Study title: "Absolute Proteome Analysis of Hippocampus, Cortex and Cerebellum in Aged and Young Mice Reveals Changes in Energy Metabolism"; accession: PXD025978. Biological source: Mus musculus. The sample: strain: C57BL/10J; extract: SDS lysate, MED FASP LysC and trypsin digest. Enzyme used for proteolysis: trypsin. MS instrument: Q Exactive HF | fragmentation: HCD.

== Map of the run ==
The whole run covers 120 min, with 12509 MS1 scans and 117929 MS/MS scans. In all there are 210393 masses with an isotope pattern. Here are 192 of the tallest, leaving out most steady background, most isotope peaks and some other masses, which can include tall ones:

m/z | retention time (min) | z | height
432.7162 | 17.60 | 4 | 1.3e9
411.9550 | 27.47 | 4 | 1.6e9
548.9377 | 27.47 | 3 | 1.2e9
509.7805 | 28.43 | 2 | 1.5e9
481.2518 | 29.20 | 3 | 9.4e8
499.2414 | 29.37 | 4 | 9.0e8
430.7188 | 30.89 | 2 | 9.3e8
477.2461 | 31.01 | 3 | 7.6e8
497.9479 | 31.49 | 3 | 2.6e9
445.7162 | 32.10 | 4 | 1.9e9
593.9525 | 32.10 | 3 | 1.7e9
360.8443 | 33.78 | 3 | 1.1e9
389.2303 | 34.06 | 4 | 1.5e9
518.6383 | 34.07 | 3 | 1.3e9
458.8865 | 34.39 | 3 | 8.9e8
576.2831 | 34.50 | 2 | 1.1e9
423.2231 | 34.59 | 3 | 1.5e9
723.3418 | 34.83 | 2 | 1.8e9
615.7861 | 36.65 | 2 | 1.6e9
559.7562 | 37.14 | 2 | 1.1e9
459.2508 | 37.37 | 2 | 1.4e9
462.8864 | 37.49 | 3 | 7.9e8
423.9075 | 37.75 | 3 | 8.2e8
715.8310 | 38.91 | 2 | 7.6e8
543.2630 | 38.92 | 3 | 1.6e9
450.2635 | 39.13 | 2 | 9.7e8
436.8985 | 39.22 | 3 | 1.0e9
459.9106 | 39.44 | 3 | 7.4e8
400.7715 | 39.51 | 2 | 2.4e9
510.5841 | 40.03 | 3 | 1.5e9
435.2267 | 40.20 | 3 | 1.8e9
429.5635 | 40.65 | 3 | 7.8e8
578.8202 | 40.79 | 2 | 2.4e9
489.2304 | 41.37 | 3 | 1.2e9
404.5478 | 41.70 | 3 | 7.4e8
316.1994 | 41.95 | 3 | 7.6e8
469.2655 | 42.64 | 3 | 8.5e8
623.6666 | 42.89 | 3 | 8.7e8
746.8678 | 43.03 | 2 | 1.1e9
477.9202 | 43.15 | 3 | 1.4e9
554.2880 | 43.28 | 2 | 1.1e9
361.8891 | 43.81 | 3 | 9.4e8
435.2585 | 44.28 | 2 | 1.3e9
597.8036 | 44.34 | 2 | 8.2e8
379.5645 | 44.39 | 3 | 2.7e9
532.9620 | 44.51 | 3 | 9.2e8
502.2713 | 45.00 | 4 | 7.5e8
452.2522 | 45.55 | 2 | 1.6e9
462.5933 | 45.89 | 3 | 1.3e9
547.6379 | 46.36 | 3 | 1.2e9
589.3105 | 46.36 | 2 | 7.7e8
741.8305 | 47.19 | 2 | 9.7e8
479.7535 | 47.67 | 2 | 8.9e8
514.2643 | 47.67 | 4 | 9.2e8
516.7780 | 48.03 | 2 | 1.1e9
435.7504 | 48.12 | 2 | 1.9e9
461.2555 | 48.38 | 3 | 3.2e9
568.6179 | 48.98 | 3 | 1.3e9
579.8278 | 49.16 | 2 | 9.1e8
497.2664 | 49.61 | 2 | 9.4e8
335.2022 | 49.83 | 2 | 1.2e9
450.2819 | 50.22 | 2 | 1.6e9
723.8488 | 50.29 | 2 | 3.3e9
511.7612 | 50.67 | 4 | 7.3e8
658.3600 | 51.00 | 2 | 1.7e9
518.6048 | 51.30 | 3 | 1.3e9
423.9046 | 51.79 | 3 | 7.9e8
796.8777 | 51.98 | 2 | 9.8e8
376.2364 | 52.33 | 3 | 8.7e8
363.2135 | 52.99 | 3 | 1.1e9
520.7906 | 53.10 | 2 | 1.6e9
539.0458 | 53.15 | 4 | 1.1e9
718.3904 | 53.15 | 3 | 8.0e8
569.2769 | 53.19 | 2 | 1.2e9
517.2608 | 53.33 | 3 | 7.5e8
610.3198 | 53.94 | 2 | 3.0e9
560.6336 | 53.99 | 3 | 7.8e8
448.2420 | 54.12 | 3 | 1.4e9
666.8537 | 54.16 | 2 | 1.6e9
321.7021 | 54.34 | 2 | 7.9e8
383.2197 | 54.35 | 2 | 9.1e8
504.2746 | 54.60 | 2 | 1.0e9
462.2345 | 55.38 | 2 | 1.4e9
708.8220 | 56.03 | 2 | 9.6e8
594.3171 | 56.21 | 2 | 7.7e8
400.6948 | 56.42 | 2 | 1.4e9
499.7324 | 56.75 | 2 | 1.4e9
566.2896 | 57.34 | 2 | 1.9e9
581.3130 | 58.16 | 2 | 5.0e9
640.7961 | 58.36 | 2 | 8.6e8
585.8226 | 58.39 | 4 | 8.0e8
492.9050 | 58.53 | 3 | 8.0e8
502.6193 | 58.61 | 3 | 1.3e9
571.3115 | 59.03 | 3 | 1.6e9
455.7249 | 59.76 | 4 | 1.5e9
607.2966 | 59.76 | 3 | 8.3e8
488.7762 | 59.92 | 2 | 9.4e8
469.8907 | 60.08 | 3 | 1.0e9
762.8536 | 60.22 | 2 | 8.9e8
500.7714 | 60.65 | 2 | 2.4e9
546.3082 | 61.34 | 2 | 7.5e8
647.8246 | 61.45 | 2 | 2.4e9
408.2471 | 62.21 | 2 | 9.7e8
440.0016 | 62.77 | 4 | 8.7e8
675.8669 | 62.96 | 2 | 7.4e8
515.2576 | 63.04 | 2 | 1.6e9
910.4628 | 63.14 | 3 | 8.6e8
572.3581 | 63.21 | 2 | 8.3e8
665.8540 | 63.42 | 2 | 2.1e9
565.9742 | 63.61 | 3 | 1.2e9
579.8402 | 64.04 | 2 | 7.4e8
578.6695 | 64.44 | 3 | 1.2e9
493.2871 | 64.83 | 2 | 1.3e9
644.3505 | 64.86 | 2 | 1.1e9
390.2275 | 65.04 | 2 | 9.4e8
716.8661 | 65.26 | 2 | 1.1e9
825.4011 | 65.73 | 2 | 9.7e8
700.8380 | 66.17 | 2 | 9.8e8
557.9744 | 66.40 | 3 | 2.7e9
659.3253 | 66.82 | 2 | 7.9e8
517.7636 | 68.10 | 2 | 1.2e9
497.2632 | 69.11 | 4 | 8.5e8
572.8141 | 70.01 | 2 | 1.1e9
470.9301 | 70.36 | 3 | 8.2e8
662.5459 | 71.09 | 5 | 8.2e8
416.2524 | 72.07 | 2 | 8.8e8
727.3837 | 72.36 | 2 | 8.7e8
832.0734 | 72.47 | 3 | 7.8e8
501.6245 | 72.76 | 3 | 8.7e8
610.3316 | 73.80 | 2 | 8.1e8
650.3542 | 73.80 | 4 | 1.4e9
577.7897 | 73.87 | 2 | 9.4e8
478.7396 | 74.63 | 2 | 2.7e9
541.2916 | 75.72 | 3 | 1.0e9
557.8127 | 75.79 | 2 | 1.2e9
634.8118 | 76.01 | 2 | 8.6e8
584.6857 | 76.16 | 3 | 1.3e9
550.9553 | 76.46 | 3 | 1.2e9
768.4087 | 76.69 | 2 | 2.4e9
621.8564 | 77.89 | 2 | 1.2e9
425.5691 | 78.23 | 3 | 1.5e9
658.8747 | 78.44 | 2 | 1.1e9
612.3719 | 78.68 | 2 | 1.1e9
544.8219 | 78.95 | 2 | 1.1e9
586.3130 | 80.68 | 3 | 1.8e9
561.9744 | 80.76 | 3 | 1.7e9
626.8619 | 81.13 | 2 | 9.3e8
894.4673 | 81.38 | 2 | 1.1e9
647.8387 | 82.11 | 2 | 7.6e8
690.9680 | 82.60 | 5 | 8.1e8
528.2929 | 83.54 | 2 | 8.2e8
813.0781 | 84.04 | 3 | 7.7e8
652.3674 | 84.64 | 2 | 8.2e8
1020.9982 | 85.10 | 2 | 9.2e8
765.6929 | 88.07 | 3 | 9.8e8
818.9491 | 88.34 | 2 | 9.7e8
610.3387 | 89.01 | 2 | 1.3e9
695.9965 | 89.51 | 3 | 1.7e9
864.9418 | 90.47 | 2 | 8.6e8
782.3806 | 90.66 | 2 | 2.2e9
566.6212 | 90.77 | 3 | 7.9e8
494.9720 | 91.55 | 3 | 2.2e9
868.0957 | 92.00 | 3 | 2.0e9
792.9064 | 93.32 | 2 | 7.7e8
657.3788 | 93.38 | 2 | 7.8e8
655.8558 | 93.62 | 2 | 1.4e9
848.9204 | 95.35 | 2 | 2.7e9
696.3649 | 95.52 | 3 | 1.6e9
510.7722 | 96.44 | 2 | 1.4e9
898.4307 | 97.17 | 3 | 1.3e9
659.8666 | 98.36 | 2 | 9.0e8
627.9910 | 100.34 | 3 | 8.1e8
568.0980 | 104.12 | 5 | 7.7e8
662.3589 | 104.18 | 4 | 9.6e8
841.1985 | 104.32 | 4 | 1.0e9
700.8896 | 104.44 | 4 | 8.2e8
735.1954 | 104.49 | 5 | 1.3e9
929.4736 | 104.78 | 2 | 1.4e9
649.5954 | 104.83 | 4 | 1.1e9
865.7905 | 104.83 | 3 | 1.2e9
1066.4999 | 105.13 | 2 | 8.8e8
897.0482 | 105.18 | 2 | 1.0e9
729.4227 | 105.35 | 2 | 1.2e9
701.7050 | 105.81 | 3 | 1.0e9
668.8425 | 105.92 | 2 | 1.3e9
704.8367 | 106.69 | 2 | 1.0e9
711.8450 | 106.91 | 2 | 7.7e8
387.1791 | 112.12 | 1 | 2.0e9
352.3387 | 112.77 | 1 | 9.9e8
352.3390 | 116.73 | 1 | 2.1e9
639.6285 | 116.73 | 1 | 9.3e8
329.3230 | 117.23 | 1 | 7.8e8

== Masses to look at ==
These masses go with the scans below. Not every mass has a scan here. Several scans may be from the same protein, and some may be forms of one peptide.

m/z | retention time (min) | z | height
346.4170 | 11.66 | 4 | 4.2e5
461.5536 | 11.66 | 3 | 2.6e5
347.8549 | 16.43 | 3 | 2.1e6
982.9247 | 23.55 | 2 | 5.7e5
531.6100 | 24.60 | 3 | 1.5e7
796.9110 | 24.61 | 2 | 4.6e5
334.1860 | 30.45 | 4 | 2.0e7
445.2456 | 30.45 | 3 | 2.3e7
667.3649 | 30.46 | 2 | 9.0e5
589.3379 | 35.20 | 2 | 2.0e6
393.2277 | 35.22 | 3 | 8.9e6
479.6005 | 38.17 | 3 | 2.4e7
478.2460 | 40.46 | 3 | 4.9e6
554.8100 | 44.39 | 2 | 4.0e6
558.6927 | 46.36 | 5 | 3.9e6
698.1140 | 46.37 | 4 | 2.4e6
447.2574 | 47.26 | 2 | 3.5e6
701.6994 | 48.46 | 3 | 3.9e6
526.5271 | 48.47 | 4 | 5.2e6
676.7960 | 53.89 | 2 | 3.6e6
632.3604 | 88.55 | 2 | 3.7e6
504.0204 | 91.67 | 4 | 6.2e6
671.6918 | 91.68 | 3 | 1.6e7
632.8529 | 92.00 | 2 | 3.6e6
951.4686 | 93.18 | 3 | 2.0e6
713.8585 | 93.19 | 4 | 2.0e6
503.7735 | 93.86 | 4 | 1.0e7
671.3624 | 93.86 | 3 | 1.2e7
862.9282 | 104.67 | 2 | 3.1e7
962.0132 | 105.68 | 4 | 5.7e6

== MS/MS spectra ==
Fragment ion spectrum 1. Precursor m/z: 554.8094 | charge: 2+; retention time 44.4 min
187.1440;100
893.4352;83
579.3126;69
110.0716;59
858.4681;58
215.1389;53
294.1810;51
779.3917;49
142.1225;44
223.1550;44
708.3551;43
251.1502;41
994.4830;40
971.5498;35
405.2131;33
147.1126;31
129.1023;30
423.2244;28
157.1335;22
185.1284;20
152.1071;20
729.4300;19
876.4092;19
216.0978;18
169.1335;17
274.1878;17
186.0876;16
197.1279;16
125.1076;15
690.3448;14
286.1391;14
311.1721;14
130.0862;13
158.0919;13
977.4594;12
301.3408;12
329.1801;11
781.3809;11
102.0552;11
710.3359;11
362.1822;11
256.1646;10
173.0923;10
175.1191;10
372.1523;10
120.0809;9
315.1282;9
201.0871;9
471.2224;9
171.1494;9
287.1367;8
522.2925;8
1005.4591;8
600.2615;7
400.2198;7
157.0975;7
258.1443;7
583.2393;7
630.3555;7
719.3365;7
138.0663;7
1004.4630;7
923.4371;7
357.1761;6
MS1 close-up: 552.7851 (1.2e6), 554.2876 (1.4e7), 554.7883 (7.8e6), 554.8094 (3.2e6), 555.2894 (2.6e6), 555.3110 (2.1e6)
Proposed sequence: HLEVQVEVR
Conf.: 99%
Could also be: -
Source protein: Band 4.1-like protein 2 (Epb41l2, O70318)
Identified fragments:
* 102.0552 = immonium E
* 110.0716 = immonium H
* 158.0919 = y1-NH3+
* 175.1191 = y1+
* 223.1550 = a2+
* 251.1502 = b2+
* 274.1878 = y2+
* 357.1761 = EVQ internal
* 362.1822 = b3-H2O+
* 630.3555 = y5+
* 729.4300 = y6+
* 858.4681 = y7+
* 971.5498 = y8+
Probable co-eluting peptide: LTNAEGVEFK/2 at m/z 554.29, with y1+ 147.1126, b2+ 215.1389, y2+ 294.1810, b3+ 329.1801, b4+ 400.2198, y3+ 423.2244, y4+ 522.2925, y5+ 579.3126, y6+ 708.3551, y7+ 779.3917, y8+ 893.4352, y9+ 994.4830

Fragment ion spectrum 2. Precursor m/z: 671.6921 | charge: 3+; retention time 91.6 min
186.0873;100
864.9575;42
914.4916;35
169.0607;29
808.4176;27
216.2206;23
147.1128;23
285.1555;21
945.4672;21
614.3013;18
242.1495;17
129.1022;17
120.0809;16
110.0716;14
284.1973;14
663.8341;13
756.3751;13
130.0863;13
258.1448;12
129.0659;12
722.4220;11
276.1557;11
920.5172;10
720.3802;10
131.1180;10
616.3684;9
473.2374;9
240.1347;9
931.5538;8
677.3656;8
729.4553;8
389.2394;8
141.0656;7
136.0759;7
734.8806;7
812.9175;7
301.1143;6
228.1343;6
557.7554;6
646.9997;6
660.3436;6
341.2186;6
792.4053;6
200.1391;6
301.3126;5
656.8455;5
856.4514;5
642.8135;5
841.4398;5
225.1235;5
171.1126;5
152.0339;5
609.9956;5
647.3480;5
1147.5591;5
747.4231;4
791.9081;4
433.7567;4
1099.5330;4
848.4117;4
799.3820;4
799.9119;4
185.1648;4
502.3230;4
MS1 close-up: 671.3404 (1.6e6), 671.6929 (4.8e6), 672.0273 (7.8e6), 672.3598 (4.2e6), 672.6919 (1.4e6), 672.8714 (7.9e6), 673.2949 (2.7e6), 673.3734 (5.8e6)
Proposed sequence: GQVLFDRVCEHLNLLEK
Conf.: 99%
Could also be: -
Source protein: Band 4.1-like protein 2 (Epb41l2, O70318)
Identified fragments:
* 110.0716 = immonium H
* 120.0809 = immonium F
* 129.1022 = y1-H2O+
* 130.0863 = y1-NH3+
* 147.1128 = y1+
* 169.0607 = b2-NH3+
* 186.0873 = b2+
* 200.1391 = QV-CO internal
* 228.1343 = QV internal
* 258.1448 = y2-H2O+
* 276.1557 = y2+
* 285.1555 = b3+
* 341.2186 = QVL internal
* 389.2394 = y3+
* 433.7567 = y7++
* 502.3230 = y4+
* 609.9956 = y15+++
* 616.3684 = y5+
* 642.8135 = b11++
* 677.3656 = y11++
* 729.4553 = y6+
* 734.8806 = y12++
* 756.3751 = b13++
* 808.4176 = y13++
* 812.9175 = b14++
* 856.4514 = y14-NH3++
* 864.9575 = y14++
* 914.4916 = y15++
* 1147.5591 = b10+

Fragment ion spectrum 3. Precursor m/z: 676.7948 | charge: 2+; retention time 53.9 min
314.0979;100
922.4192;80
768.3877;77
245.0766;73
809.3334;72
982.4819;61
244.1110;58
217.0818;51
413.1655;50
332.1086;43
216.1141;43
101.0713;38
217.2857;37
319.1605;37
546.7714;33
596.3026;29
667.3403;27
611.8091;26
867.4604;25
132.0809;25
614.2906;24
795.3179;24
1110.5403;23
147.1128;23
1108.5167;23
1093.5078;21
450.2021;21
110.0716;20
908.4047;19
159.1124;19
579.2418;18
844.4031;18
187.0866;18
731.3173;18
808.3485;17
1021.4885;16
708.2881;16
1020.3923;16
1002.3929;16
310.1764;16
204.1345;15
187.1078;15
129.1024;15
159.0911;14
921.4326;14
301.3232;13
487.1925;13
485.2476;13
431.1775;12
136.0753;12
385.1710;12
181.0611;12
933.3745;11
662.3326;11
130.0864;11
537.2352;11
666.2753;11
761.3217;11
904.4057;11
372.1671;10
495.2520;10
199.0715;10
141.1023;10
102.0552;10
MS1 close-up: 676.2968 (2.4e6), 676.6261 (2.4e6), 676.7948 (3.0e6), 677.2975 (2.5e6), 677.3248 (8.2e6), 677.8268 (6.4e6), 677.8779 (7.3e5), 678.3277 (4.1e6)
Proposed sequence: DESVITEEMN[Deamidated]GK
Conf.: 99%
Could also be: -
Source protein: Band 4.1-like protein 2 (Epb41l2, O70318)
Identified fragments:
* 102.0552 = immonium E
* 129.1024 = y1-H2O+
* 130.0864 = y1-NH3+
* 147.1128 = y1+
* 187.1078 = y2-NH3+
* 204.1345 = y2+
* 217.0818 = a2+
* 245.0766 = b2+
* 314.0979 = b3-H2O+
* 319.1605 = y3+
* 332.1086 = b3+
* 413.1655 = b4-H2O+
* 431.1775 = b4+
* 450.2021 = y4+
* 579.2418 = y5+
* 708.2881 = y6+
* 809.3334 = y7+
* 904.4057 = y8-H2O+
* 922.4192 = y8+
* 1021.4885 = y9+
* 1108.5167 = y10+

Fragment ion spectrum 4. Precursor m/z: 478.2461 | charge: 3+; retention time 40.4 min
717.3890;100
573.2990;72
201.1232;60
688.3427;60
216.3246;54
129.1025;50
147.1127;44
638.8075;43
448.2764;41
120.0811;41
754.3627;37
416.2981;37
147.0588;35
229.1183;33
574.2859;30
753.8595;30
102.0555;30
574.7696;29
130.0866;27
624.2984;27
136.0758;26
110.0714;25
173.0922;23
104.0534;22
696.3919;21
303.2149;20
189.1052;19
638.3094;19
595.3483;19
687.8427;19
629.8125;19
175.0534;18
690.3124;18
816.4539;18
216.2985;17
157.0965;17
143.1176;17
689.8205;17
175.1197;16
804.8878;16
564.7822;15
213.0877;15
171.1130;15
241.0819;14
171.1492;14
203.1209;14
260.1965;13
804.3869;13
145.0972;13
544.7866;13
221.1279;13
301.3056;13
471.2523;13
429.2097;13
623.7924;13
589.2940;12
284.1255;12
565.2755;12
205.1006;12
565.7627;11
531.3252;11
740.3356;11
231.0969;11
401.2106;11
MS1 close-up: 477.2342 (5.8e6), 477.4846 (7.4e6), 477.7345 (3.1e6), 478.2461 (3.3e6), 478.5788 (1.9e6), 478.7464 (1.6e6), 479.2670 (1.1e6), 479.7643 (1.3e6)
Proposed sequence: ACIGGTNVGEDIRK
Conf.: 99%
Could also be: -
Source protein: Eukaryotic initiation factor 4A-III (Eif4a3, Q91VC3)
Identified fragments:
* 102.0555 = immonium E
* 129.1025 = y1-H2O+
* 130.0866 = y1-NH3+
* 147.0588 = a2+
* 147.1127 = y1+
* 175.0534 = b2+
* 303.2149 = y2+
* 416.2981 = y3+
* 531.3252 = y4+
* 544.7866 = y10++
* 564.7822 = y11-NH3++
* 573.2990 = y11++
* 717.3890 = y6+
* 816.4539 = y7+

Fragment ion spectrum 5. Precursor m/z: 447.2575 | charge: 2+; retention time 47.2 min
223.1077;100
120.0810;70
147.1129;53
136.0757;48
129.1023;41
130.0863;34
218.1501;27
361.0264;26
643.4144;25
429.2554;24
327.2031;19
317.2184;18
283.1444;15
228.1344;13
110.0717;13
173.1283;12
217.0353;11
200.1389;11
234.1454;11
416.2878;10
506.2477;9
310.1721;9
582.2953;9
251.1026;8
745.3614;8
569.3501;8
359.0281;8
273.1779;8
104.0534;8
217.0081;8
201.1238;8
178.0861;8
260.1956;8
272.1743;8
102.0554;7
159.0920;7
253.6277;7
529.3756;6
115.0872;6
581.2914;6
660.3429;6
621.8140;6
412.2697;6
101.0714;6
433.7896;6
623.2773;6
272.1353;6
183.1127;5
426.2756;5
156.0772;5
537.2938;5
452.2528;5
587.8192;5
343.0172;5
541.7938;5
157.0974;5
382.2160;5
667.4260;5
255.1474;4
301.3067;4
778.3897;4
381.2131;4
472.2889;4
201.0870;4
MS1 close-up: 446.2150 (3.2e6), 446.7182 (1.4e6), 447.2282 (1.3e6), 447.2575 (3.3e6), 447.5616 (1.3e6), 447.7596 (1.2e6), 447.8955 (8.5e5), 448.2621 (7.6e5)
Proposed sequence: SYNLVVAK
Conf.: 99%
Could also be: -
Source protein: Band 4.1-like protein 2 (Epb41l2, O70318)
Identified fragments:
* 129.1023 = y1-H2O+
* 130.0863 = y1-NH3+
* 136.0757 = immonium Y
* 147.1129 = y1+
* 200.1389 = y2-H2O+
* 201.1238 = y2-NH3+
* 218.1501 = y2+
* 223.1077 = a2+
* 251.1026 = b2+
* 317.2184 = y3+
* 327.2031 = NLV internal
* 416.2878 = y4+
* 529.3756 = y5+
* 643.4144 = y6+

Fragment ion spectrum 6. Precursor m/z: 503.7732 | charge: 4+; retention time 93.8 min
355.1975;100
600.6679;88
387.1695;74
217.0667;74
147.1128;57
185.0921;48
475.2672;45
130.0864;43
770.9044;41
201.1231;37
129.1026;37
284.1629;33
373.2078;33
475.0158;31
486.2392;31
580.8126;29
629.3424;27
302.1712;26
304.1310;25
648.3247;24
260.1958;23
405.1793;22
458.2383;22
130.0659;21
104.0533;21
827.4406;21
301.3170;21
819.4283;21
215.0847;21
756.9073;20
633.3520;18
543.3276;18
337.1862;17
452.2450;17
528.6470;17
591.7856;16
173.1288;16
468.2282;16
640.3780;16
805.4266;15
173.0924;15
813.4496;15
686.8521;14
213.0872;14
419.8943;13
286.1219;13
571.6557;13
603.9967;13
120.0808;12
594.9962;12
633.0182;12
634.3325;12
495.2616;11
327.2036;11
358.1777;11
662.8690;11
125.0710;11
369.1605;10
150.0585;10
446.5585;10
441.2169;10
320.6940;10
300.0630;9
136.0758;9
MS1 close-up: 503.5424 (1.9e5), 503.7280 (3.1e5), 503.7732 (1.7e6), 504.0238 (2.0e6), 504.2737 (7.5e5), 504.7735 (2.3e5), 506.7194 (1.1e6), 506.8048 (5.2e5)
Proposed sequence: DPSENRGISRFIPPWLK
Conf.: 99%
Could also be: -
Source protein: Band 4.1-like protein 2 (Epb41l2, O70318)
Identified fragments:
* 120.0808 = immonium F
* 129.1026 = y1-H2O+
* 130.0864 = y1-NH3+
* 147.1128 = y1+
* 185.0921 = a2+
* 213.0872 = b2+
* 260.1958 = y2+
* 320.6940 = y5++
* 458.2383 = b12+++
* 475.0158 = y16++++
* 475.2672 = y16++++ isotope
* 528.6470 = y13+++
* 543.3276 = y4+
* 571.6557 = y14+++
* 600.6679 = y15+++
* 633.0182 = y16+++
* 633.3520 = y16+++ isotope
* 640.3780 = y5+
* 686.8521 = b12++

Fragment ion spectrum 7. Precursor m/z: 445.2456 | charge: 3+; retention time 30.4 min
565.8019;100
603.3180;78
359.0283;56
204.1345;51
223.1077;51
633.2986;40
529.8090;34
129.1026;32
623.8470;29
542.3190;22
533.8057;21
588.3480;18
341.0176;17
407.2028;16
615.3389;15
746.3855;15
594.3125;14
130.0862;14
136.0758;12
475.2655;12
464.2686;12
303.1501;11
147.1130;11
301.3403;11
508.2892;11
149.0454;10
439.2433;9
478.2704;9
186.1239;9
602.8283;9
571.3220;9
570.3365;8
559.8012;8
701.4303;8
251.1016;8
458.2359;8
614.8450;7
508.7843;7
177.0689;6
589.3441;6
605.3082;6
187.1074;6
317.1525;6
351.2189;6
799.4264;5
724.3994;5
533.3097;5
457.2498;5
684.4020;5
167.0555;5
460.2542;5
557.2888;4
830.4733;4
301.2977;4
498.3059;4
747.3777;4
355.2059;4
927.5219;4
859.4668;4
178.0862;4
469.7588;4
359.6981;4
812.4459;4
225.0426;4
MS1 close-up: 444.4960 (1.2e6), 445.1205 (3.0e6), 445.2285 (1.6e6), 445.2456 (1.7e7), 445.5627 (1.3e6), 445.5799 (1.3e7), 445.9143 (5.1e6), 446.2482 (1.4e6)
Proposed sequence: SYRPELIRDGK
Conf.: 99%
Could also be: -
Source protein: D-aminoacyl-tRNA deacylase 1 (Dtd1, Q9DD18)
Identified fragments:
* 129.1026 = y1-H2O+
* 130.0862 = y1-NH3+
* 136.0758 = immonium Y
* 147.1130 = y1+
* 186.1239 = y2-H2O+
* 187.1074 = y2-NH3+
* 204.1345 = y2+
* 223.1077 = a2+
* 251.1016 = b2+
* 317.1525 = b5++
* 351.2189 = y6++
* 407.2028 = b3+
* 439.2433 = parent-H2O+++
* 457.2498 = y4-H2O+
* 458.2359 = y4-NH3+
* 464.2686 = y8++
* 475.2655 = y4+
* 498.3059 = LIRD internal
* 508.2892 = b8++
* 533.3097 = y9-H2O++
* 533.8057 = y9-NH3++
* 542.3190 = y9++
* 557.2888 = b9-NH3++
* 565.8019 = b9++
* 570.3365 = y5-H2O+
* 571.3220 = y5-NH3+
* 588.3480 = y5+
* 594.3125 = b10++
* 605.3082 = a5+
* 614.8450 = y10-H2O++
* 615.3389 = y10-NH3++
* 623.8470 = y10++
* 633.2986 = b5+
* 684.4020 = y6-NH3+
* 701.4303 = y6+
* 724.3994 = PELIRD internal
* 746.3855 = b6+
* 830.4733 = y7+
* 859.4668 = b7+
* 927.5219 = y8+

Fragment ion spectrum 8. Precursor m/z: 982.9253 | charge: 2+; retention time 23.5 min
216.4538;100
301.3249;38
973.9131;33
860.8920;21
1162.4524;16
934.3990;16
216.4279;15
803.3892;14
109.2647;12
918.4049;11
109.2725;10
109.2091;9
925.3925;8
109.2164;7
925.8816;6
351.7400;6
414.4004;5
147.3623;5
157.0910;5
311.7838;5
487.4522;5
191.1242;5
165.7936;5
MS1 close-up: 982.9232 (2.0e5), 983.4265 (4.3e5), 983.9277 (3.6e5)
Proposed sequence: EDRSASSGAEGDVSSEREP
Conf.: 60%
Could also be: -
Source protein: D-aminoacyl-tRNA deacylase 1 (Dtd1, Q9DD18), if the peptide is right
Identified fragments:
* 803.3892 = y7+
* 860.8920 = y17++
* 918.4049 = y8+
* 925.3925 = b18++
* 973.9131 = parent-H2O++
* 1162.4524 = b12+

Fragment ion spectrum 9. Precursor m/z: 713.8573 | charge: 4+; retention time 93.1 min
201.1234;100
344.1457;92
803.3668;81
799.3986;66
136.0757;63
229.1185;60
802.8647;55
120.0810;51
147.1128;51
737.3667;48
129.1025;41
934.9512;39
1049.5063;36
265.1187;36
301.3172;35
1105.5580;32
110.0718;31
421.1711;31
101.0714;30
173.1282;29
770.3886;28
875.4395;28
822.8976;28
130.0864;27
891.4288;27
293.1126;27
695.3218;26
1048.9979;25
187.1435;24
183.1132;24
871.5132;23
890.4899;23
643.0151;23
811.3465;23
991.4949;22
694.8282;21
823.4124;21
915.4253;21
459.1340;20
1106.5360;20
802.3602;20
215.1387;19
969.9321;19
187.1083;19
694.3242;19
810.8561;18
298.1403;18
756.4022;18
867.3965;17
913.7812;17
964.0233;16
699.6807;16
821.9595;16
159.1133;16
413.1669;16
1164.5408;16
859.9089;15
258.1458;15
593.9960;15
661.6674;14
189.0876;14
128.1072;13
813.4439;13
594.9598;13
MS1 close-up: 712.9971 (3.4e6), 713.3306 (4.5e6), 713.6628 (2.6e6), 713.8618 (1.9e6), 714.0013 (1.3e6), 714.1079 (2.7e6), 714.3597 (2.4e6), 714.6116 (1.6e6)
Proposed sequence: LDDLSVLDLSHNQLTECPRELENAK
Conf.: 99%
Could also be: -
Source protein: Protein flightless-1 homolog (Flii, Q9JJ28)
Identified fragments:
* 101.0714 = immonium Q
* 110.0718 = immonium H
* 129.1025 = y1-H2O+
* 130.0864 = y1-NH3+
* 147.1128 = y1+
* 159.1133 = SV-CO internal
* 187.1083 = SV internal
* 187.1435 = LT-CO internal
* 201.1234 = a2+
* 215.1387 = LT internal
* 229.1185 = b2+
* 344.1457 = b3+
* 699.6807 = y18+++
* 737.3667 = y19+++
* 756.4022 = b7+
* 770.3886 = y20+++
* 799.3986 = y21+++
* 822.8976 = y14++
* 875.4395 = y23+++
* 891.4288 = y15++
* 913.7812 = y24+++
* 934.9512 = y16++
* 991.4949 = y17++
* 1048.9979 = y18++
* 1049.5063 = y18++ isotope
* 1105.5580 = y19++

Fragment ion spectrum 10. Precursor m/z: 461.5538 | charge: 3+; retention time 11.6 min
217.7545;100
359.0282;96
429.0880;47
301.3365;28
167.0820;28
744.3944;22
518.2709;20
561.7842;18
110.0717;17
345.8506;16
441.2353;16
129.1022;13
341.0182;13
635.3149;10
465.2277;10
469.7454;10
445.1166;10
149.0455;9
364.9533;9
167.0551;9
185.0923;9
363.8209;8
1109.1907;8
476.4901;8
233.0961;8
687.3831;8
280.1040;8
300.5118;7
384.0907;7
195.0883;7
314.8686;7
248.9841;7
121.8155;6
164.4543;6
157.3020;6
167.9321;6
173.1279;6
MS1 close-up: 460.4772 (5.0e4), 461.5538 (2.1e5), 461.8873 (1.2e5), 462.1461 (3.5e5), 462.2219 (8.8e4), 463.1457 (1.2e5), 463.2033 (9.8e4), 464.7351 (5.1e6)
Proposed sequence: EMSPGHGPGETRK
Conf.: 99%
Could also be: -
Source protein: Band 4.1-like protein 2 (Epb41l2, O70318)
Identified fragments:
* 110.0717 = immonium H
* 129.1022 = y1-H2O+
* 233.0961 = a2+
* 345.8506 = y10+++
* 441.2353 = y8++
* 469.7454 = y9++
* 518.2709 = y10++
* 561.7842 = y11++
* 687.3831 = y6+
* 744.3944 = y7+

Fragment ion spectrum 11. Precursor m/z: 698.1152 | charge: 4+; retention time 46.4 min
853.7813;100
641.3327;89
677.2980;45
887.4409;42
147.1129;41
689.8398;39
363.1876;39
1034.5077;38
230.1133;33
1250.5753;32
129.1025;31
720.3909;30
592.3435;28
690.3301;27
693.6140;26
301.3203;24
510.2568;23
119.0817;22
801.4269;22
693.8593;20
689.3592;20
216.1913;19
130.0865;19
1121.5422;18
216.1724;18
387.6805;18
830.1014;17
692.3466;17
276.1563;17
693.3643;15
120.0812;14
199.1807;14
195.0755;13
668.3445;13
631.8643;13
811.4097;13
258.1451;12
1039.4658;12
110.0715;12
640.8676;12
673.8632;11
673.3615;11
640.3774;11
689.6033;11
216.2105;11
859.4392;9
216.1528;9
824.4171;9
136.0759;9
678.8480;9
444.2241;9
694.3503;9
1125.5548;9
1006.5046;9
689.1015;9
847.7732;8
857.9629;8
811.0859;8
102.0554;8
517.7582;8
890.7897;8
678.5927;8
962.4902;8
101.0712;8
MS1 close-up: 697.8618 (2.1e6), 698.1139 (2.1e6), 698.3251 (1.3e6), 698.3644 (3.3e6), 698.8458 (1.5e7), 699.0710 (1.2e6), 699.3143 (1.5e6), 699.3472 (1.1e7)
Proposed sequence: TQAQTREASTLIDRPAPQFERASSK with an M+1 precursor
Conf.: 90%
Could also be: -
Source protein: Band 4.1-like protein 2 (Epb41l2, O70318)
Identified fragments:
* 101.0712 = immonium Q
* 102.0554 = immonium E
* 120.0812 = immonium F
* 129.1025 = y1-H2O+
* 130.0865 = y1-NH3+
* 147.1129 = y1+
* 230.1133 = b2+
* 444.2241 = APQF internal
* 668.3445 = b6-H2O+
* 678.8480 = y12-NH3++
* 693.3643 = parent-H2O++++
* 693.6140 = parent-NH3++++
* 693.8593 = parent-NH3++++ isotope
* 801.4269 = y14++
* 830.1014 = y22+++
* 853.7813 = y23+++
* 857.9629 = y15++

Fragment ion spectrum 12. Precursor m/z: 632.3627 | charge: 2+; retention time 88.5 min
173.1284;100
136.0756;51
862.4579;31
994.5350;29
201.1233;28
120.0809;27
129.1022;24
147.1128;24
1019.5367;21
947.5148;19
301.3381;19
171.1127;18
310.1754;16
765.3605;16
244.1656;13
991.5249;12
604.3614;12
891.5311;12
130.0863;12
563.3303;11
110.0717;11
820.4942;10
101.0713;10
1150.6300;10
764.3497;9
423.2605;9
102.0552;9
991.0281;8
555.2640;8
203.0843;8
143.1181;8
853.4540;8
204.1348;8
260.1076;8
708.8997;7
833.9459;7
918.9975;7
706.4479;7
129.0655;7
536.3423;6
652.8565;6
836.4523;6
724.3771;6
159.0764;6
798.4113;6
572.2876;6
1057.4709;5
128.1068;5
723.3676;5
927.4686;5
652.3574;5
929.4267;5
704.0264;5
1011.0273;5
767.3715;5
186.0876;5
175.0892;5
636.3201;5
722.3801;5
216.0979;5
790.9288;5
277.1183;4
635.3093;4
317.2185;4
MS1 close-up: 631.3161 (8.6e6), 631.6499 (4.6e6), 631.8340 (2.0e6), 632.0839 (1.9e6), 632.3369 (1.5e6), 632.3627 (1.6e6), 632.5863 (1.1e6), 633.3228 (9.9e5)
Proposed sequence: LGVCANGLLIYK
Conf.: 99%
Could also be: -
Source protein: Band 4.1-like protein 2 (Epb41l2, O70318)
Identified fragments:
* 129.1022 = y1-H2O+
* 130.0863 = y1-NH3+
* 136.0756 = immonium Y
* 143.1181 = a2+
* 147.1128 = y1+
* 171.1127 = b2+
* 260.1076 = GVC internal
* 310.1754 = y2+
* 423.2605 = y3+
* 536.3423 = y4+
* 706.4479 = y6+
* 820.4942 = y7+
* 891.5311 = y8+
* 994.5350 = y9+
* 1150.6300 = y11+

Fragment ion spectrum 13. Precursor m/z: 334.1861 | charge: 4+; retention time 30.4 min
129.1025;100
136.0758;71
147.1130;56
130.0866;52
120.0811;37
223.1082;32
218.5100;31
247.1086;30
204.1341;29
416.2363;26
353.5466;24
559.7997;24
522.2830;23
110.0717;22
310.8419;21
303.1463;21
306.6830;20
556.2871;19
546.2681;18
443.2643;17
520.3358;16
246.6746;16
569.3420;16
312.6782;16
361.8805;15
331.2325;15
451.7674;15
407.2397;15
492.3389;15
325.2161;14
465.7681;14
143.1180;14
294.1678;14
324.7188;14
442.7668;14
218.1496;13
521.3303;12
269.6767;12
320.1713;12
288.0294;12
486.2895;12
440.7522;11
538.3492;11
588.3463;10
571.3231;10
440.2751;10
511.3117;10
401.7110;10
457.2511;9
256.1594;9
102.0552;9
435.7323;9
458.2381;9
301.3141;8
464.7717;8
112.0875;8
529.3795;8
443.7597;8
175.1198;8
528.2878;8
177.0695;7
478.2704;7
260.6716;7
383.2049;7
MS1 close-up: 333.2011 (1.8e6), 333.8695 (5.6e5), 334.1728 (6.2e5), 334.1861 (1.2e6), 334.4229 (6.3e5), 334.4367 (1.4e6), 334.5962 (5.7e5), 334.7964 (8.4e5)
The same neutral mass as scan 7, at another charge and at about the same time. The peaks in common include scan 7's y1+, y2+ and y5+.
Proposed sequence: SYRPELIRDGK
Conf.: 99%
Could also be: -
Source protein: D-aminoacyl-tRNA deacylase 1 (Dtd1, Q9DD18)
Identified fragments:
* 102.0552 = immonium E
* 112.0875 = immonium R-NH3
* 129.1025 = y1-H2O+
* 130.0866 = y1-NH3+
* 136.0758 = immonium Y
* 147.1130 = y1+
* 204.1341 = y2+
* 223.1082 = a2+
* 361.8805 = y9+++
* 383.2049 = RPE internal
* 416.2363 = y10+++
* 457.2511 = y4-H2O+
* 458.2381 = y4-NH3+
* 546.2681 = YRPE internal
* 571.3231 = y5-NH3+
* 588.3463 = y5+

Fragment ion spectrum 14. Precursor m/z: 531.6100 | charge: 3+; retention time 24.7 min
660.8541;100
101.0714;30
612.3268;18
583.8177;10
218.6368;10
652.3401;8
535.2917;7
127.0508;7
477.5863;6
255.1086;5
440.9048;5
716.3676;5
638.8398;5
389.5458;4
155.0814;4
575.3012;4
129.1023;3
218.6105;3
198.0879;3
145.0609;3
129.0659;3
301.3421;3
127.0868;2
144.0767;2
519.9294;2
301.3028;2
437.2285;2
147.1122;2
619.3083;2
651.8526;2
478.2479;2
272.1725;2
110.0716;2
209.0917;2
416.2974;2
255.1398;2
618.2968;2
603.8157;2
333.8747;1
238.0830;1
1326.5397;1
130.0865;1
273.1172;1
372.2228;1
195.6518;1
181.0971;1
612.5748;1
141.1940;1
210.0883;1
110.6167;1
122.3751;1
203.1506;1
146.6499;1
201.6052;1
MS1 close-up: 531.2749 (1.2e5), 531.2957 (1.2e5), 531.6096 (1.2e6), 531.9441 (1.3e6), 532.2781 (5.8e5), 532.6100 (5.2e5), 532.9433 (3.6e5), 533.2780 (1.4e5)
Proposed sequence: GSQPGPPVERQSTPR
Conf.: 99%
Could also be: -
Source protein: Band 4.1-like protein 2 (Epb41l2, O70318)
Identified fragments:
* 101.0714 = immonium Q
* 127.0508 = b2-H2O+
* 127.0868 = PG-CO internal
* 145.0609 = b2+
* 155.0814 = PG internal
* 255.1086 = b3-H2O+
* 272.1725 = y2+
* 273.1172 = b3+
* 437.2285 = y7++
* 440.9048 = y12+++
* 478.2479 = y8-NH3++
* 535.2917 = y9++
* 575.3012 = y10-NH3++
* 583.8177 = y10++
* 603.8157 = y11-NH3++
* 612.3268 = y11++
* 651.8526 = y12-H2O++
* 652.3401 = y12-NH3++
* 660.8541 = y12++
* 716.3676 = y13-NH3++

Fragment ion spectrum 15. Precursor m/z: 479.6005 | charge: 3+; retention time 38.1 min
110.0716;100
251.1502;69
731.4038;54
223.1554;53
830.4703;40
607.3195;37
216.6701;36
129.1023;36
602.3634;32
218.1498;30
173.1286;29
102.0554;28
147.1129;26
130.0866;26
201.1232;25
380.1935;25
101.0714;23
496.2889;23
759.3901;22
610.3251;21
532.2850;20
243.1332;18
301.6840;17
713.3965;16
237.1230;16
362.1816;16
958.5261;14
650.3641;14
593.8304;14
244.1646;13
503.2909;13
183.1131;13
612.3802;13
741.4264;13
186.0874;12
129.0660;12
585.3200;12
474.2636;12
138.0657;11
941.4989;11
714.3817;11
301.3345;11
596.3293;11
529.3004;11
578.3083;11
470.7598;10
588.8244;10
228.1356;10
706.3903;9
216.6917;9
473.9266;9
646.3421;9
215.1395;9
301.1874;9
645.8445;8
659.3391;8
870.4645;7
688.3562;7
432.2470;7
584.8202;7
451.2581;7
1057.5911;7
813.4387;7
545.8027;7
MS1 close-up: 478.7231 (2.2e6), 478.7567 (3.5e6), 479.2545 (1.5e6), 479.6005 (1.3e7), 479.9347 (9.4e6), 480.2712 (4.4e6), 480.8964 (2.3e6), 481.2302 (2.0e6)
Compared with scan 1, the neutral mass is about 328.18 Da heavier. Recurring here: scan 1's b2+. Shifted by that mass: scan 1's y1+ to 503.2909 (y4+ here), y2+ to 602.3634 (y5+ here), y5+ to 958.5261 (y8+ here), y6+ to 1057.5911 (y9+ here).
Proposed sequence: HLEVQVEVREAK
Conf.: 99%
Could also be: -
Source protein: Band 4.1-like protein 2 (Epb41l2, O70318)
Identified fragments:
* 101.0714 = immonium Q
* 102.0554 = immonium E
* 110.0716 = immonium H
* 129.1023 = y1-H2O+
* 130.0866 = y1-NH3+
* 147.1129 = y1+
* 201.1232 = y2-NH3+
* 215.1395 = LE-CO internal
* 218.1498 = y2+
* 223.1554 = a2+
* 228.1356 = VQ internal
* 243.1332 = LE internal
* 251.1502 = b2+
* 301.6840 = y5++
* 362.1816 = b3-H2O+
* 380.1935 = b3+
* 470.7598 = y8-H2O++
* 473.9266 = parent-NH3+++
* 474.2636 = parent-NH3+++ isotope
* 503.2909 = y4+
* 529.3004 = y9++
* 545.8027 = b9++
* 584.8202 = y10-H2O++
* 585.3200 = y10-NH3++
* 593.8304 = y10++
* 602.3634 = y5+
* 607.3195 = b5+
* 610.3251 = b10++
* 645.8445 = b11++
* 646.3421 = b11++ isotope
* 650.3641 = y11++
* 706.3903 = b6+
* 713.3965 = y6-H2O+
* 714.3817 = y6-NH3+
* 731.4038 = y6+
* 813.4387 = y7-NH3+
* 830.4703 = y7+
* 941.4989 = y8-NH3+
* 958.5261 = y8+
* 1057.5911 = y9+

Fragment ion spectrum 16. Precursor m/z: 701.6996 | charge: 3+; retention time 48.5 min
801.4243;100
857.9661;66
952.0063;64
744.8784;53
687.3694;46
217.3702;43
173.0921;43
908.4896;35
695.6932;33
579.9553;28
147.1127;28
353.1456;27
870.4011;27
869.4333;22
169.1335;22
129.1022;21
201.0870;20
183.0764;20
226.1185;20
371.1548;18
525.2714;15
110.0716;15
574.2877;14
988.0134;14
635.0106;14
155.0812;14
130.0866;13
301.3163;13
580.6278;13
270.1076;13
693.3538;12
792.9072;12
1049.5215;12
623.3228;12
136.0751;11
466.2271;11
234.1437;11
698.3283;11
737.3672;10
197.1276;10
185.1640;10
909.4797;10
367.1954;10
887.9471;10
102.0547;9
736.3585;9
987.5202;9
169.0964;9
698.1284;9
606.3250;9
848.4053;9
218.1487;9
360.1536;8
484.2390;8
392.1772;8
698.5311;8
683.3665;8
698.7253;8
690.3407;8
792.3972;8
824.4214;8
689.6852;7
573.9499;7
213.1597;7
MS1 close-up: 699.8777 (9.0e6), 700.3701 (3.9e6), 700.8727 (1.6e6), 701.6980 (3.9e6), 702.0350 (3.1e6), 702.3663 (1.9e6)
Proposed sequence: EASTLIDRPAPQFERASSK
Conf.: 99%
Could also be: -
Source protein: Band 4.1-like protein 2 (Epb41l2, O70318)
Identified fragments:
* 102.0547 = a1+
* 129.1022 = y1-H2O+
* 130.0866 = y1-NH3+
* 147.1127 = y1+
* 169.0964 = PA internal
* 173.0921 = a2+
* 183.0764 = b2-H2O+
* 201.0870 = b2+
* 226.1185 = PQ internal
* 234.1437 = y2+
* 270.1076 = b3-H2O+
* 371.1548 = b4-H2O+
* 484.2390 = b5-H2O+
* 525.2714 = y9++
* 687.3694 = y12++
* 695.6932 = parent-H2O+++
* 736.3585 = y13-NH3++
* 744.8784 = y13++
* 792.9072 = y14-NH3++
* 801.4243 = y14++
* 824.4214 = y7+
* 857.9661 = y15++
* 869.4333 = b8-NH3+
* 908.4896 = y16++
* 952.0063 = y17++
* 987.5202 = y18++
* 988.0134 = y18++ isotope

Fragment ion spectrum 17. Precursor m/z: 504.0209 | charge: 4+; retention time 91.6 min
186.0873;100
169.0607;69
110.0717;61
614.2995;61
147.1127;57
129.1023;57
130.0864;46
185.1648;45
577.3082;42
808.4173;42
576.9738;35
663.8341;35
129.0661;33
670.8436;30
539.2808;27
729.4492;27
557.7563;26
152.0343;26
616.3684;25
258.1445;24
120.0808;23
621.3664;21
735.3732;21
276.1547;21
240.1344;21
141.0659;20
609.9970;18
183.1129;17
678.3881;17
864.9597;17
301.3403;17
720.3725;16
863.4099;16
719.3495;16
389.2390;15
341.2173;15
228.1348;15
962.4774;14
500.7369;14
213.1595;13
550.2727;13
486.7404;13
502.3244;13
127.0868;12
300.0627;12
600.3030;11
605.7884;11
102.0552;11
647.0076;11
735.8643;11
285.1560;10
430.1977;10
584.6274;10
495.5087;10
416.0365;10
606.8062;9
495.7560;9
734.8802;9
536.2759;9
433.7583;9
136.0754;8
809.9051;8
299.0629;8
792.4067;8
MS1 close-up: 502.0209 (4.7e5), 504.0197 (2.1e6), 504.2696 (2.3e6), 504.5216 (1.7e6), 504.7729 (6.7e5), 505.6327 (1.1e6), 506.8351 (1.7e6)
Same neutral mass as scan 2, in a different charge state and at about the same time. Shared peaks include that scan's y4+, y5+, y6+, y7++, y12++, y13++, y14++ and y15+++.
Proposed sequence: GQVLFDRVCEHLNLLEK
Conf.: 99%
Could also be: -
Source protein: Band 4.1-like protein 2 (Epb41l2, O70318)
Identified fragments:
* 102.0552 = immonium E
* 110.0717 = immonium H
* 120.0808 = immonium F
* 129.1023 = y1-H2O+
* 130.0864 = y1-NH3+
* 147.1127 = y1+
* 169.0607 = b2-NH3+
* 185.1648 = VL-CO internal
* 186.0873 = b2+
* 213.1595 = VL internal
* 228.1348 = QV internal
* 258.1445 = y2-H2O+
* 276.1547 = y2+
* 285.1560 = b3+
* 341.2173 = QVL internal
* 389.2390 = y3+
* 433.7583 = y7++
* 502.3244 = y4+
* 539.2808 = y13+++
* 576.9738 = y14+++
* 577.3082 = y14+++ isotope
* 609.9970 = y15+++
* 616.3684 = y5+
* 729.4492 = y6+
* 734.8802 = y12++
* 808.4173 = y13++
* 864.9597 = y14++

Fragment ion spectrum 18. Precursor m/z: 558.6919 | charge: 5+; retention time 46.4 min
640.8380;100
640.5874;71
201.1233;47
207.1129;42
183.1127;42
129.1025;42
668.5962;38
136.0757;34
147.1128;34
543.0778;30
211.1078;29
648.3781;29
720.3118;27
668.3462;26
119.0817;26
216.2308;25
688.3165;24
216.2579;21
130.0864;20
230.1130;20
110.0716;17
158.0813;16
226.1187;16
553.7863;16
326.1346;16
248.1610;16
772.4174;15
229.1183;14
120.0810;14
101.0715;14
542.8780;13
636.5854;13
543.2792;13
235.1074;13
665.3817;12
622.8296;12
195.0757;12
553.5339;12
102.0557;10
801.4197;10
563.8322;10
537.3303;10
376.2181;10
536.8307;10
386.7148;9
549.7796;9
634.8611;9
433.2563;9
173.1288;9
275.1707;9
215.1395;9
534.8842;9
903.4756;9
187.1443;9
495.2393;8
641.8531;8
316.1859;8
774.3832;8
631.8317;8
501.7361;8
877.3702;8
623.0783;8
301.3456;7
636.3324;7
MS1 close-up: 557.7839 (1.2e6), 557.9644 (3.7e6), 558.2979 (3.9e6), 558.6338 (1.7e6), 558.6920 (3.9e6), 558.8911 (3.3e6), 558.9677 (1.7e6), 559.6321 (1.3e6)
Proposed sequence: TQAQTREASTLIDRPAPQFERASSK with an M+1 precursor
Conf.: 55%
Could also be: -
Source protein: Band 4.1-like protein 2 (Epb41l2, O70318), if the peptide is right
Identified fragments:
* 101.0715 = immonium Q
* 102.0557 = immonium E
* 120.0810 = immonium F
* 129.1025 = y1-H2O+
* 130.0864 = y1-NH3+
* 147.1128 = y1+
* 230.1130 = b2+
* 641.8531 = b12-H2O++
* 668.3462 = b6-H2O+
* 801.4197 = y14++

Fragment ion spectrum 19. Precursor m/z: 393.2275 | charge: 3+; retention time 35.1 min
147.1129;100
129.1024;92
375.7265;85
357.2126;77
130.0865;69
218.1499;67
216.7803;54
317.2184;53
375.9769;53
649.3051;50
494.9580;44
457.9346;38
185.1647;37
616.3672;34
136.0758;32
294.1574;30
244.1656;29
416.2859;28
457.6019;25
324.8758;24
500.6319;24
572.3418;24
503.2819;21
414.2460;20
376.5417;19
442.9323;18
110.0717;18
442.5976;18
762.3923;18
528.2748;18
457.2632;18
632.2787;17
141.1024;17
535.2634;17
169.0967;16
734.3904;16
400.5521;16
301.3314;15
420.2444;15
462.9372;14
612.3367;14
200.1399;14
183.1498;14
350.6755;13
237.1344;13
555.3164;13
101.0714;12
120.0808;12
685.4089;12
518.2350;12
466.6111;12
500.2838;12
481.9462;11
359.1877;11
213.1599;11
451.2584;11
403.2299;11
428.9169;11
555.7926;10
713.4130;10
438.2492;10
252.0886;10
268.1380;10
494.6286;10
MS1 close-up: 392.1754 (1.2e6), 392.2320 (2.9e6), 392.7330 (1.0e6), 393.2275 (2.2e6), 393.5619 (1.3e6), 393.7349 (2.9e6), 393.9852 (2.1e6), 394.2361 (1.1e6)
Relative to scan 5, the neutral mass is about 284.16 Da heavier. The peaks in common include scan 5's y1+, y2+, y3+ and y4+. Moved by the same mass: scan 5's b2+ to 535.2634 (b4+ here).
Proposed sequence: QRSYNLVVAK
Conf.: 99%
Could also be: -
Source protein: Band 4.1-like protein 2 (Epb41l2, O70318)
Identified fragments:
* 101.0714 = a1+
* 129.1024 = y1-H2O+
* 130.0865 = y1-NH3+
* 136.0758 = immonium Y
* 147.1129 = y1+
* 200.1399 = y2-H2O+
* 218.1499 = y2+
* 268.1380 = b4++
* 317.2184 = y3+
* 416.2859 = y4+
* 438.2492 = y8-H2O++
* 518.2350 = b4-NH3+
* 535.2634 = b4+
* 632.2787 = b5-NH3+
* 649.3051 = b5+
* 734.3904 = a6+
* 762.3923 = b6+

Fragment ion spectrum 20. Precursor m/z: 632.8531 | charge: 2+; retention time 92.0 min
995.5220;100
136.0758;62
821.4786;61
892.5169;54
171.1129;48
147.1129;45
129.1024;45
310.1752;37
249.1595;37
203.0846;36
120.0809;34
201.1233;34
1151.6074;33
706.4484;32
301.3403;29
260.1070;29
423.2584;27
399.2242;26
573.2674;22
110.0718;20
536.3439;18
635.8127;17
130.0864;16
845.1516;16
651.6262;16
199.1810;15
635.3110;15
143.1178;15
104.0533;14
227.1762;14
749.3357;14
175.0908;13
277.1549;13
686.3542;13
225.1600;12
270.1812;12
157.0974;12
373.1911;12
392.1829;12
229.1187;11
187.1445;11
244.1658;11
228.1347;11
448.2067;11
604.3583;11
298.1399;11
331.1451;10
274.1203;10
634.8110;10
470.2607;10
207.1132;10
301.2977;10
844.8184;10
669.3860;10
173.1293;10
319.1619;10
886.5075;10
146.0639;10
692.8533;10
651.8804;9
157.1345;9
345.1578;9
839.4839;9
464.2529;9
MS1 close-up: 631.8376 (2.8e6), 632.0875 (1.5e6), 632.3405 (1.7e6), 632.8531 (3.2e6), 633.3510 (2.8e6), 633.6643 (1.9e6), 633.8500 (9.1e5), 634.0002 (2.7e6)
Compared with scan 12, the neutral mass is about 0.98 Da heavier. Recurring here: scan 12's b2+, y1+, y2+, y3+, y4+ and y6+. Shifted by that mass: scan 12's y7+ to 821.4786, y8+ to 892.5169, y9+ to 995.5220, y11+ to 1151.6074.
Proposed sequence: LGVCAN[Deamidated]GLLIYK
Conf.: 99%
Could also be: -
Source protein: Band 4.1-like protein 2 (Epb41l2, O70318)
Identified fragments:
* 129.1024 = y1-H2O+
* 130.0864 = y1-NH3+
* 136.0758 = immonium Y
* 143.1178 = a2+
* 147.1129 = y1+
* 157.0974 = GV internal
* 171.1129 = b2+
* 175.0908 = VC-CO internal
* 199.1810 = LL-CO internal
* 203.0846 = VC internal
* 227.1762 = LL internal
* 249.1595 = IY-CO internal
* 260.1070 = GVC internal
* 270.1812 = b3+
* 274.1203 = VCA internal
* 277.1549 = IY internal
* 310.1752 = y2+
* 331.1451 = GVCA internal
* 373.1911 = b4+
* 399.2242 = N[Deamidated]GLL internal
* 423.2584 = y3+
* 536.3439 = y4+
* 706.4484 = y6+
* 821.4786 = y7+
* 892.5169 = y8+
* 995.5220 = y9+
* 1151.6074 = y11+

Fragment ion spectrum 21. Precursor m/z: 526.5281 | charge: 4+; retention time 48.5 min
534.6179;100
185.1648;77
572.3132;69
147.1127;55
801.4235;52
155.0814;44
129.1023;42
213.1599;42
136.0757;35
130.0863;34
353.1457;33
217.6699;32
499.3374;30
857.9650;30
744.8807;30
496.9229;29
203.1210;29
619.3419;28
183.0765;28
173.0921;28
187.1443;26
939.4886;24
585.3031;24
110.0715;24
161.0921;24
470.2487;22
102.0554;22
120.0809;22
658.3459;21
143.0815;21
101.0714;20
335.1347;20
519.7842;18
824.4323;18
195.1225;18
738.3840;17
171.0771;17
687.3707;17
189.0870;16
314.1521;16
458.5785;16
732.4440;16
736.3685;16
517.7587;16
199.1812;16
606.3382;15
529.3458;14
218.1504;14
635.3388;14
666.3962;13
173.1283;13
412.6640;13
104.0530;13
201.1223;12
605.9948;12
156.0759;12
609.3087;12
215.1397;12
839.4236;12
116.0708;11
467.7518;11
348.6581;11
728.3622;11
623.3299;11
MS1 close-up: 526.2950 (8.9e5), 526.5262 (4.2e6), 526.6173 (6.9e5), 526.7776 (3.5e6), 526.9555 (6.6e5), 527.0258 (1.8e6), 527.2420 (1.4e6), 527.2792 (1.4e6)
The same neutral mass as scan 16, at another charge and at about the same time. Shared peaks include scan 16's y1+, y7+, y12++, y13++, y14++ and y15++.
Proposed sequence: EASTLIDRPAPQFERASSK
Conf.: 99%
Could also be: -
Source protein: Band 4.1-like protein 2 (Epb41l2, O70318)
Identified fragments:
* 101.0714 = immonium Q
* 102.0554 = a1+
* 120.0809 = immonium F
* 129.1023 = y1-H2O+
* 130.0863 = y1-NH3+
* 147.1127 = y1+
* 161.0921 = y3++
* 173.0921 = a2+
* 183.0765 = b2-H2O+
* 458.5785 = y12+++
* 496.9229 = y13+++
* 534.6179 = y14+++
* 572.3132 = y15+++
* 605.9948 = y16+++
* 687.3707 = y12++
* 736.3685 = y13-NH3++
* 744.8807 = y13++
* 801.4235 = y14++
* 824.4323 = y7+
* 857.9650 = y15++

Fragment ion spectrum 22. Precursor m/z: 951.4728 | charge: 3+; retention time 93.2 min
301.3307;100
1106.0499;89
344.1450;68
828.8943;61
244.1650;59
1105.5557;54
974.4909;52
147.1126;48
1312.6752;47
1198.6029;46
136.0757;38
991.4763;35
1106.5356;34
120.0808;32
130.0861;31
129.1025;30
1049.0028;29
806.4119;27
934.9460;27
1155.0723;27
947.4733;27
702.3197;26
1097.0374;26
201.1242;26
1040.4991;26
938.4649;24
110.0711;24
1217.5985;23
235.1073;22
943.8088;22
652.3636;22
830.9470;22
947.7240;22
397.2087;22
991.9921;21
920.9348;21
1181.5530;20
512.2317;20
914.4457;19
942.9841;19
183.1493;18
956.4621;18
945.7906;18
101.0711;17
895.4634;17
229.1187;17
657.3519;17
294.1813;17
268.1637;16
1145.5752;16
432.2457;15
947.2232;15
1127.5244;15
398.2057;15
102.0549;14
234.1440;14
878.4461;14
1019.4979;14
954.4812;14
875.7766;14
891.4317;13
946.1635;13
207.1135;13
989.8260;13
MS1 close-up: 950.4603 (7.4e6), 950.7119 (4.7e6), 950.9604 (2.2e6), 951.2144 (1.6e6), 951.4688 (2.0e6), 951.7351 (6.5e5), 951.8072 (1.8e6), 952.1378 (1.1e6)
The same neutral mass as scan 9, in a different charge state and at about the same time. Shared peaks include scan 9's b2+, b3+, y1+, y15++, y16++, y17++, y18++ and y19++.
Proposed sequence: LDDLSVLDLSHNQLTECPRELENAK
Conf.: 90%
Could also be: -
Source protein: Protein flightless-1 homolog (Flii, Q9JJ28)
Identified fragments:
* 101.0711 = immonium Q
* 102.0549 = immonium E
* 110.0711 = immonium H
* 129.1025 = y1-H2O+
* 130.0861 = y1-NH3+
* 147.1126 = y1+
* 201.1242 = a2+
* 229.1187 = b2+
* 344.1450 = b3+
* 891.4317 = y15++
* 934.9460 = y16++
* 945.7906 = parent-NH3+++
* 991.4763 = y17++
* 1040.4991 = y18-NH3++
* 1049.0028 = y18++
* 1097.0374 = y19-NH3++
* 1105.5557 = y19++
* 1106.0499 = y19++ isotope
* 1155.0723 = y20++
* 1198.6029 = y21++

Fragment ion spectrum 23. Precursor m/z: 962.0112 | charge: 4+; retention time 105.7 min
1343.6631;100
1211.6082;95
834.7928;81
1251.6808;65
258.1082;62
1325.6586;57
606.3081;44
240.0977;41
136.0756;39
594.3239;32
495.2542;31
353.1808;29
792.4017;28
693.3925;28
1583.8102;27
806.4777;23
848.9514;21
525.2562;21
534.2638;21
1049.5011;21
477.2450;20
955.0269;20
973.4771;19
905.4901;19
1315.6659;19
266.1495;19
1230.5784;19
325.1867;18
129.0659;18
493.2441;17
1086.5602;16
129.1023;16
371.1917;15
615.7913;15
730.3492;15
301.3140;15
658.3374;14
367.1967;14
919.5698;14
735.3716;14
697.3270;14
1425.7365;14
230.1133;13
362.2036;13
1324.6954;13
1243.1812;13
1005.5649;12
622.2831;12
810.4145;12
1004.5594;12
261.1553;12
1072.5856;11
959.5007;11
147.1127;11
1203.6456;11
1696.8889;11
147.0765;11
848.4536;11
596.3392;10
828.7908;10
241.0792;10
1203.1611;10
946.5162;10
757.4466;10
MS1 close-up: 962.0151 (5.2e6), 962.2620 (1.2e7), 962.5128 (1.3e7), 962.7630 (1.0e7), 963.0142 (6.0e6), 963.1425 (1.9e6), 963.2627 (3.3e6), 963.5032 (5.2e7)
Proposed sequence: EQIYDVYRYLPPATQVVLISATLPHEILEMTNK
Conf.: 99%
Could also be: -
Source protein: Eukaryotic initiation factor 4A-III (Eif4a3, Q91VC3)
Identified fragments:
* 129.1023 = y1-H2O+
* 136.0756 = immonium Y
* 147.1127 = y1+
* 230.1133 = a2+
* 240.0977 = b2-H2O+
* 241.0792 = b2-NH3+
* 258.1082 = b2+
* 261.1553 = y2+
* 266.1495 = PPA internal
* 353.1808 = b3-H2O+
* 362.2036 = y3+
* 367.1967 = PPAT internal
* 371.1917 = b3+
* 477.2450 = LPHE internal
* 493.2441 = y4+
* 495.2542 = PPATQ internal
* 525.2562 = b8-H2O++
* 534.2638 = DVYR internal
* 594.3239 = PPATQV internal
* 596.3392 = PATQVV internal
* 606.3081 = y10++
* 615.7913 = b9++
* 622.2831 = y5+
* 735.3716 = y6+
* 792.4017 = y14++
* 834.7928 = y23+++
* 848.4536 = y7+
* 848.9514 = y15++
* 905.4901 = y16++
* 946.5162 = y17-NH3++
* 955.0269 = y17++
* 1004.5594 = y18++
* 1049.5011 = b8-H2O+
* 1203.1611 = y22++
* 1211.6082 = y10+
* 1230.5784 = b9+
* 1243.1812 = y23-NH3++
* 1251.6808 = y23++
* 1315.6659 = a10+
* 1324.6954 = y11+
* 1325.6586 = b10-H2O+
* 1343.6631 = b10+
* 1425.7365 = y12+
* 1583.8102 = y14+
* 1696.8889 = y15+

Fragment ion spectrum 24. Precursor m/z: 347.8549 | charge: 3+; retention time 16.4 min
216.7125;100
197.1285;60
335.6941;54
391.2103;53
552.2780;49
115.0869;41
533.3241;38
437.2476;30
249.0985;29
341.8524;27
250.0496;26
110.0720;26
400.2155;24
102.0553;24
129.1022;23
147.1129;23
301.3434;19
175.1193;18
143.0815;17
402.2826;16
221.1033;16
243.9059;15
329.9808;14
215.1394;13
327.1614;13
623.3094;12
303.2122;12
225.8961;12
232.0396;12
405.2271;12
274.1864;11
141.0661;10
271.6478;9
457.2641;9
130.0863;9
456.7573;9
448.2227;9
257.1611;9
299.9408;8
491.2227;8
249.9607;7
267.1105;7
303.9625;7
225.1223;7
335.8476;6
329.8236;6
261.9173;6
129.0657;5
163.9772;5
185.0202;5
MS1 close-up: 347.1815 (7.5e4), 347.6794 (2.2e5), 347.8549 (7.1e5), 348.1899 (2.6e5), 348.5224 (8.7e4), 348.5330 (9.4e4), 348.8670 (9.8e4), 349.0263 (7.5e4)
Proposed sequence: ELEHMVRK
Conf.: 99%
Could also be: -
Source protein: D-aminoacyl-tRNA deacylase 1 (Dtd1, Q9DD18)
Identified fragments:
* 102.0553 = a1+
* 110.0720 = immonium H
* 129.1022 = y1-H2O+
* 130.0863 = y1-NH3+
* 147.1129 = y1+
* 215.1394 = a2+
* 225.1223 = b2-H2O+
* 303.2122 = y2+
* 335.6941 = y5++
* 341.8524 = parent-H2O+++
* 391.2103 = y6-H2O++
* 400.2155 = y6++
* 402.2826 = y3+
* 448.2227 = b7++
* 456.7573 = y7++
* 491.2227 = b4-H2O+
* 533.3241 = y4+

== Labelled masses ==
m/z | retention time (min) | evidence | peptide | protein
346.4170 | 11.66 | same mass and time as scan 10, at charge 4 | EMSPGHGPGETRK | Epb41l2
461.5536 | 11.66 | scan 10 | EMSPGHGPGETRK | Epb41l2
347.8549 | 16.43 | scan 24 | ELEHMVRK | Dtd1
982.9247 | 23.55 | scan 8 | EDRSASSGAEGDVSSEREP (uncertain) | Dtd1, if the peptide is right
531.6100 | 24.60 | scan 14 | GSQPGPPVERQSTPR | Epb41l2
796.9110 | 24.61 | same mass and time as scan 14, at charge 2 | GSQPGPPVERQSTPR | Epb41l2
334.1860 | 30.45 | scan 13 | SYRPELIRDGK | Dtd1
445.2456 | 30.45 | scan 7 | SYRPELIRDGK | Dtd1
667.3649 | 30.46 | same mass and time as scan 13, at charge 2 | SYRPELIRDGK | Dtd1
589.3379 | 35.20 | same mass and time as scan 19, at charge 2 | QRSYNLVVAK | Epb41l2
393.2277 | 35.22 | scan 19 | QRSYNLVVAK | Epb41l2
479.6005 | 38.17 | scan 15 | HLEVQVEVREAK | Epb41l2
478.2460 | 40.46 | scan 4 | ACIGGTNVGEDIRK | Eif4a3
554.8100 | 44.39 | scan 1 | HLEVQVEVR | Epb41l2
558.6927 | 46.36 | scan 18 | TQAQTREASTLIDRPAPQFERASSK with an M+1 precursor (uncertain) | Epb41l2, if the peptide is right
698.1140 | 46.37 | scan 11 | TQAQTREASTLIDRPAPQFERASSK with an M+1 precursor | Epb41l2
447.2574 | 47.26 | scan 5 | SYNLVVAK | Epb41l2
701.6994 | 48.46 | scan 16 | EASTLIDRPAPQFERASSK | Epb41l2
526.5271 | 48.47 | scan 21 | EASTLIDRPAPQFERASSK | Epb41l2
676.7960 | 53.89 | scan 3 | DESVITEEMN[Deamidated]GK | Epb41l2
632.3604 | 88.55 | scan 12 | LGVCANGLLIYK | Epb41l2
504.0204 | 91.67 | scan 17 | GQVLFDRVCEHLNLLEK | Epb41l2
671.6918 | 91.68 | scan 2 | GQVLFDRVCEHLNLLEK | Epb41l2
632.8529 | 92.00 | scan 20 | LGVCAN[Deamidated]GLLIYK | Epb41l2
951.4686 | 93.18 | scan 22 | LDDLSVLDLSHNQLTECPRELENAK | Flii
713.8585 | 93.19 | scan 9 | LDDLSVLDLSHNQLTECPRELENAK | Flii
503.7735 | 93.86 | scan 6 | DPSENRGISRFIPPWLK | Epb41l2
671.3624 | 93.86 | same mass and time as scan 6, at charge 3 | DPSENRGISRFIPPWLK | Epb41l2
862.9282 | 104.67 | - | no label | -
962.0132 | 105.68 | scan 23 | EQIYDVYRYLPPATQVVLISATLPHEILEMTNK | Eif4a3

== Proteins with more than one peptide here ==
- Scans 1, 2, 3, 5, 6, 10, 11, 12, 14, 15, 16, 17, 19, 20 and 21: 12 peptides of Band 4.1-like protein 2 (Epb41l2, O70318). These scans cover residues 45-59, 66-82, 84-93, 136-147, 233-249, 414-425, 514-538 and 684-708 of its 988 residues. Scan 18 may belong here too.
- Scans 4 and 23: 2 peptides of Eukaryotic initiation factor 4A-III (Eif4a3, Q91VC3). These scans cover residues 139-152 and 199-231 of its 411 residues.
- Scans 7, 13 and 24: 2 peptides of D-aminoacyl-tRNA deacylase 1 (Dtd1, Q9DD18). These scans cover residues 41-48 and 116-126 of its 209 residues. Scan 8 may belong here too.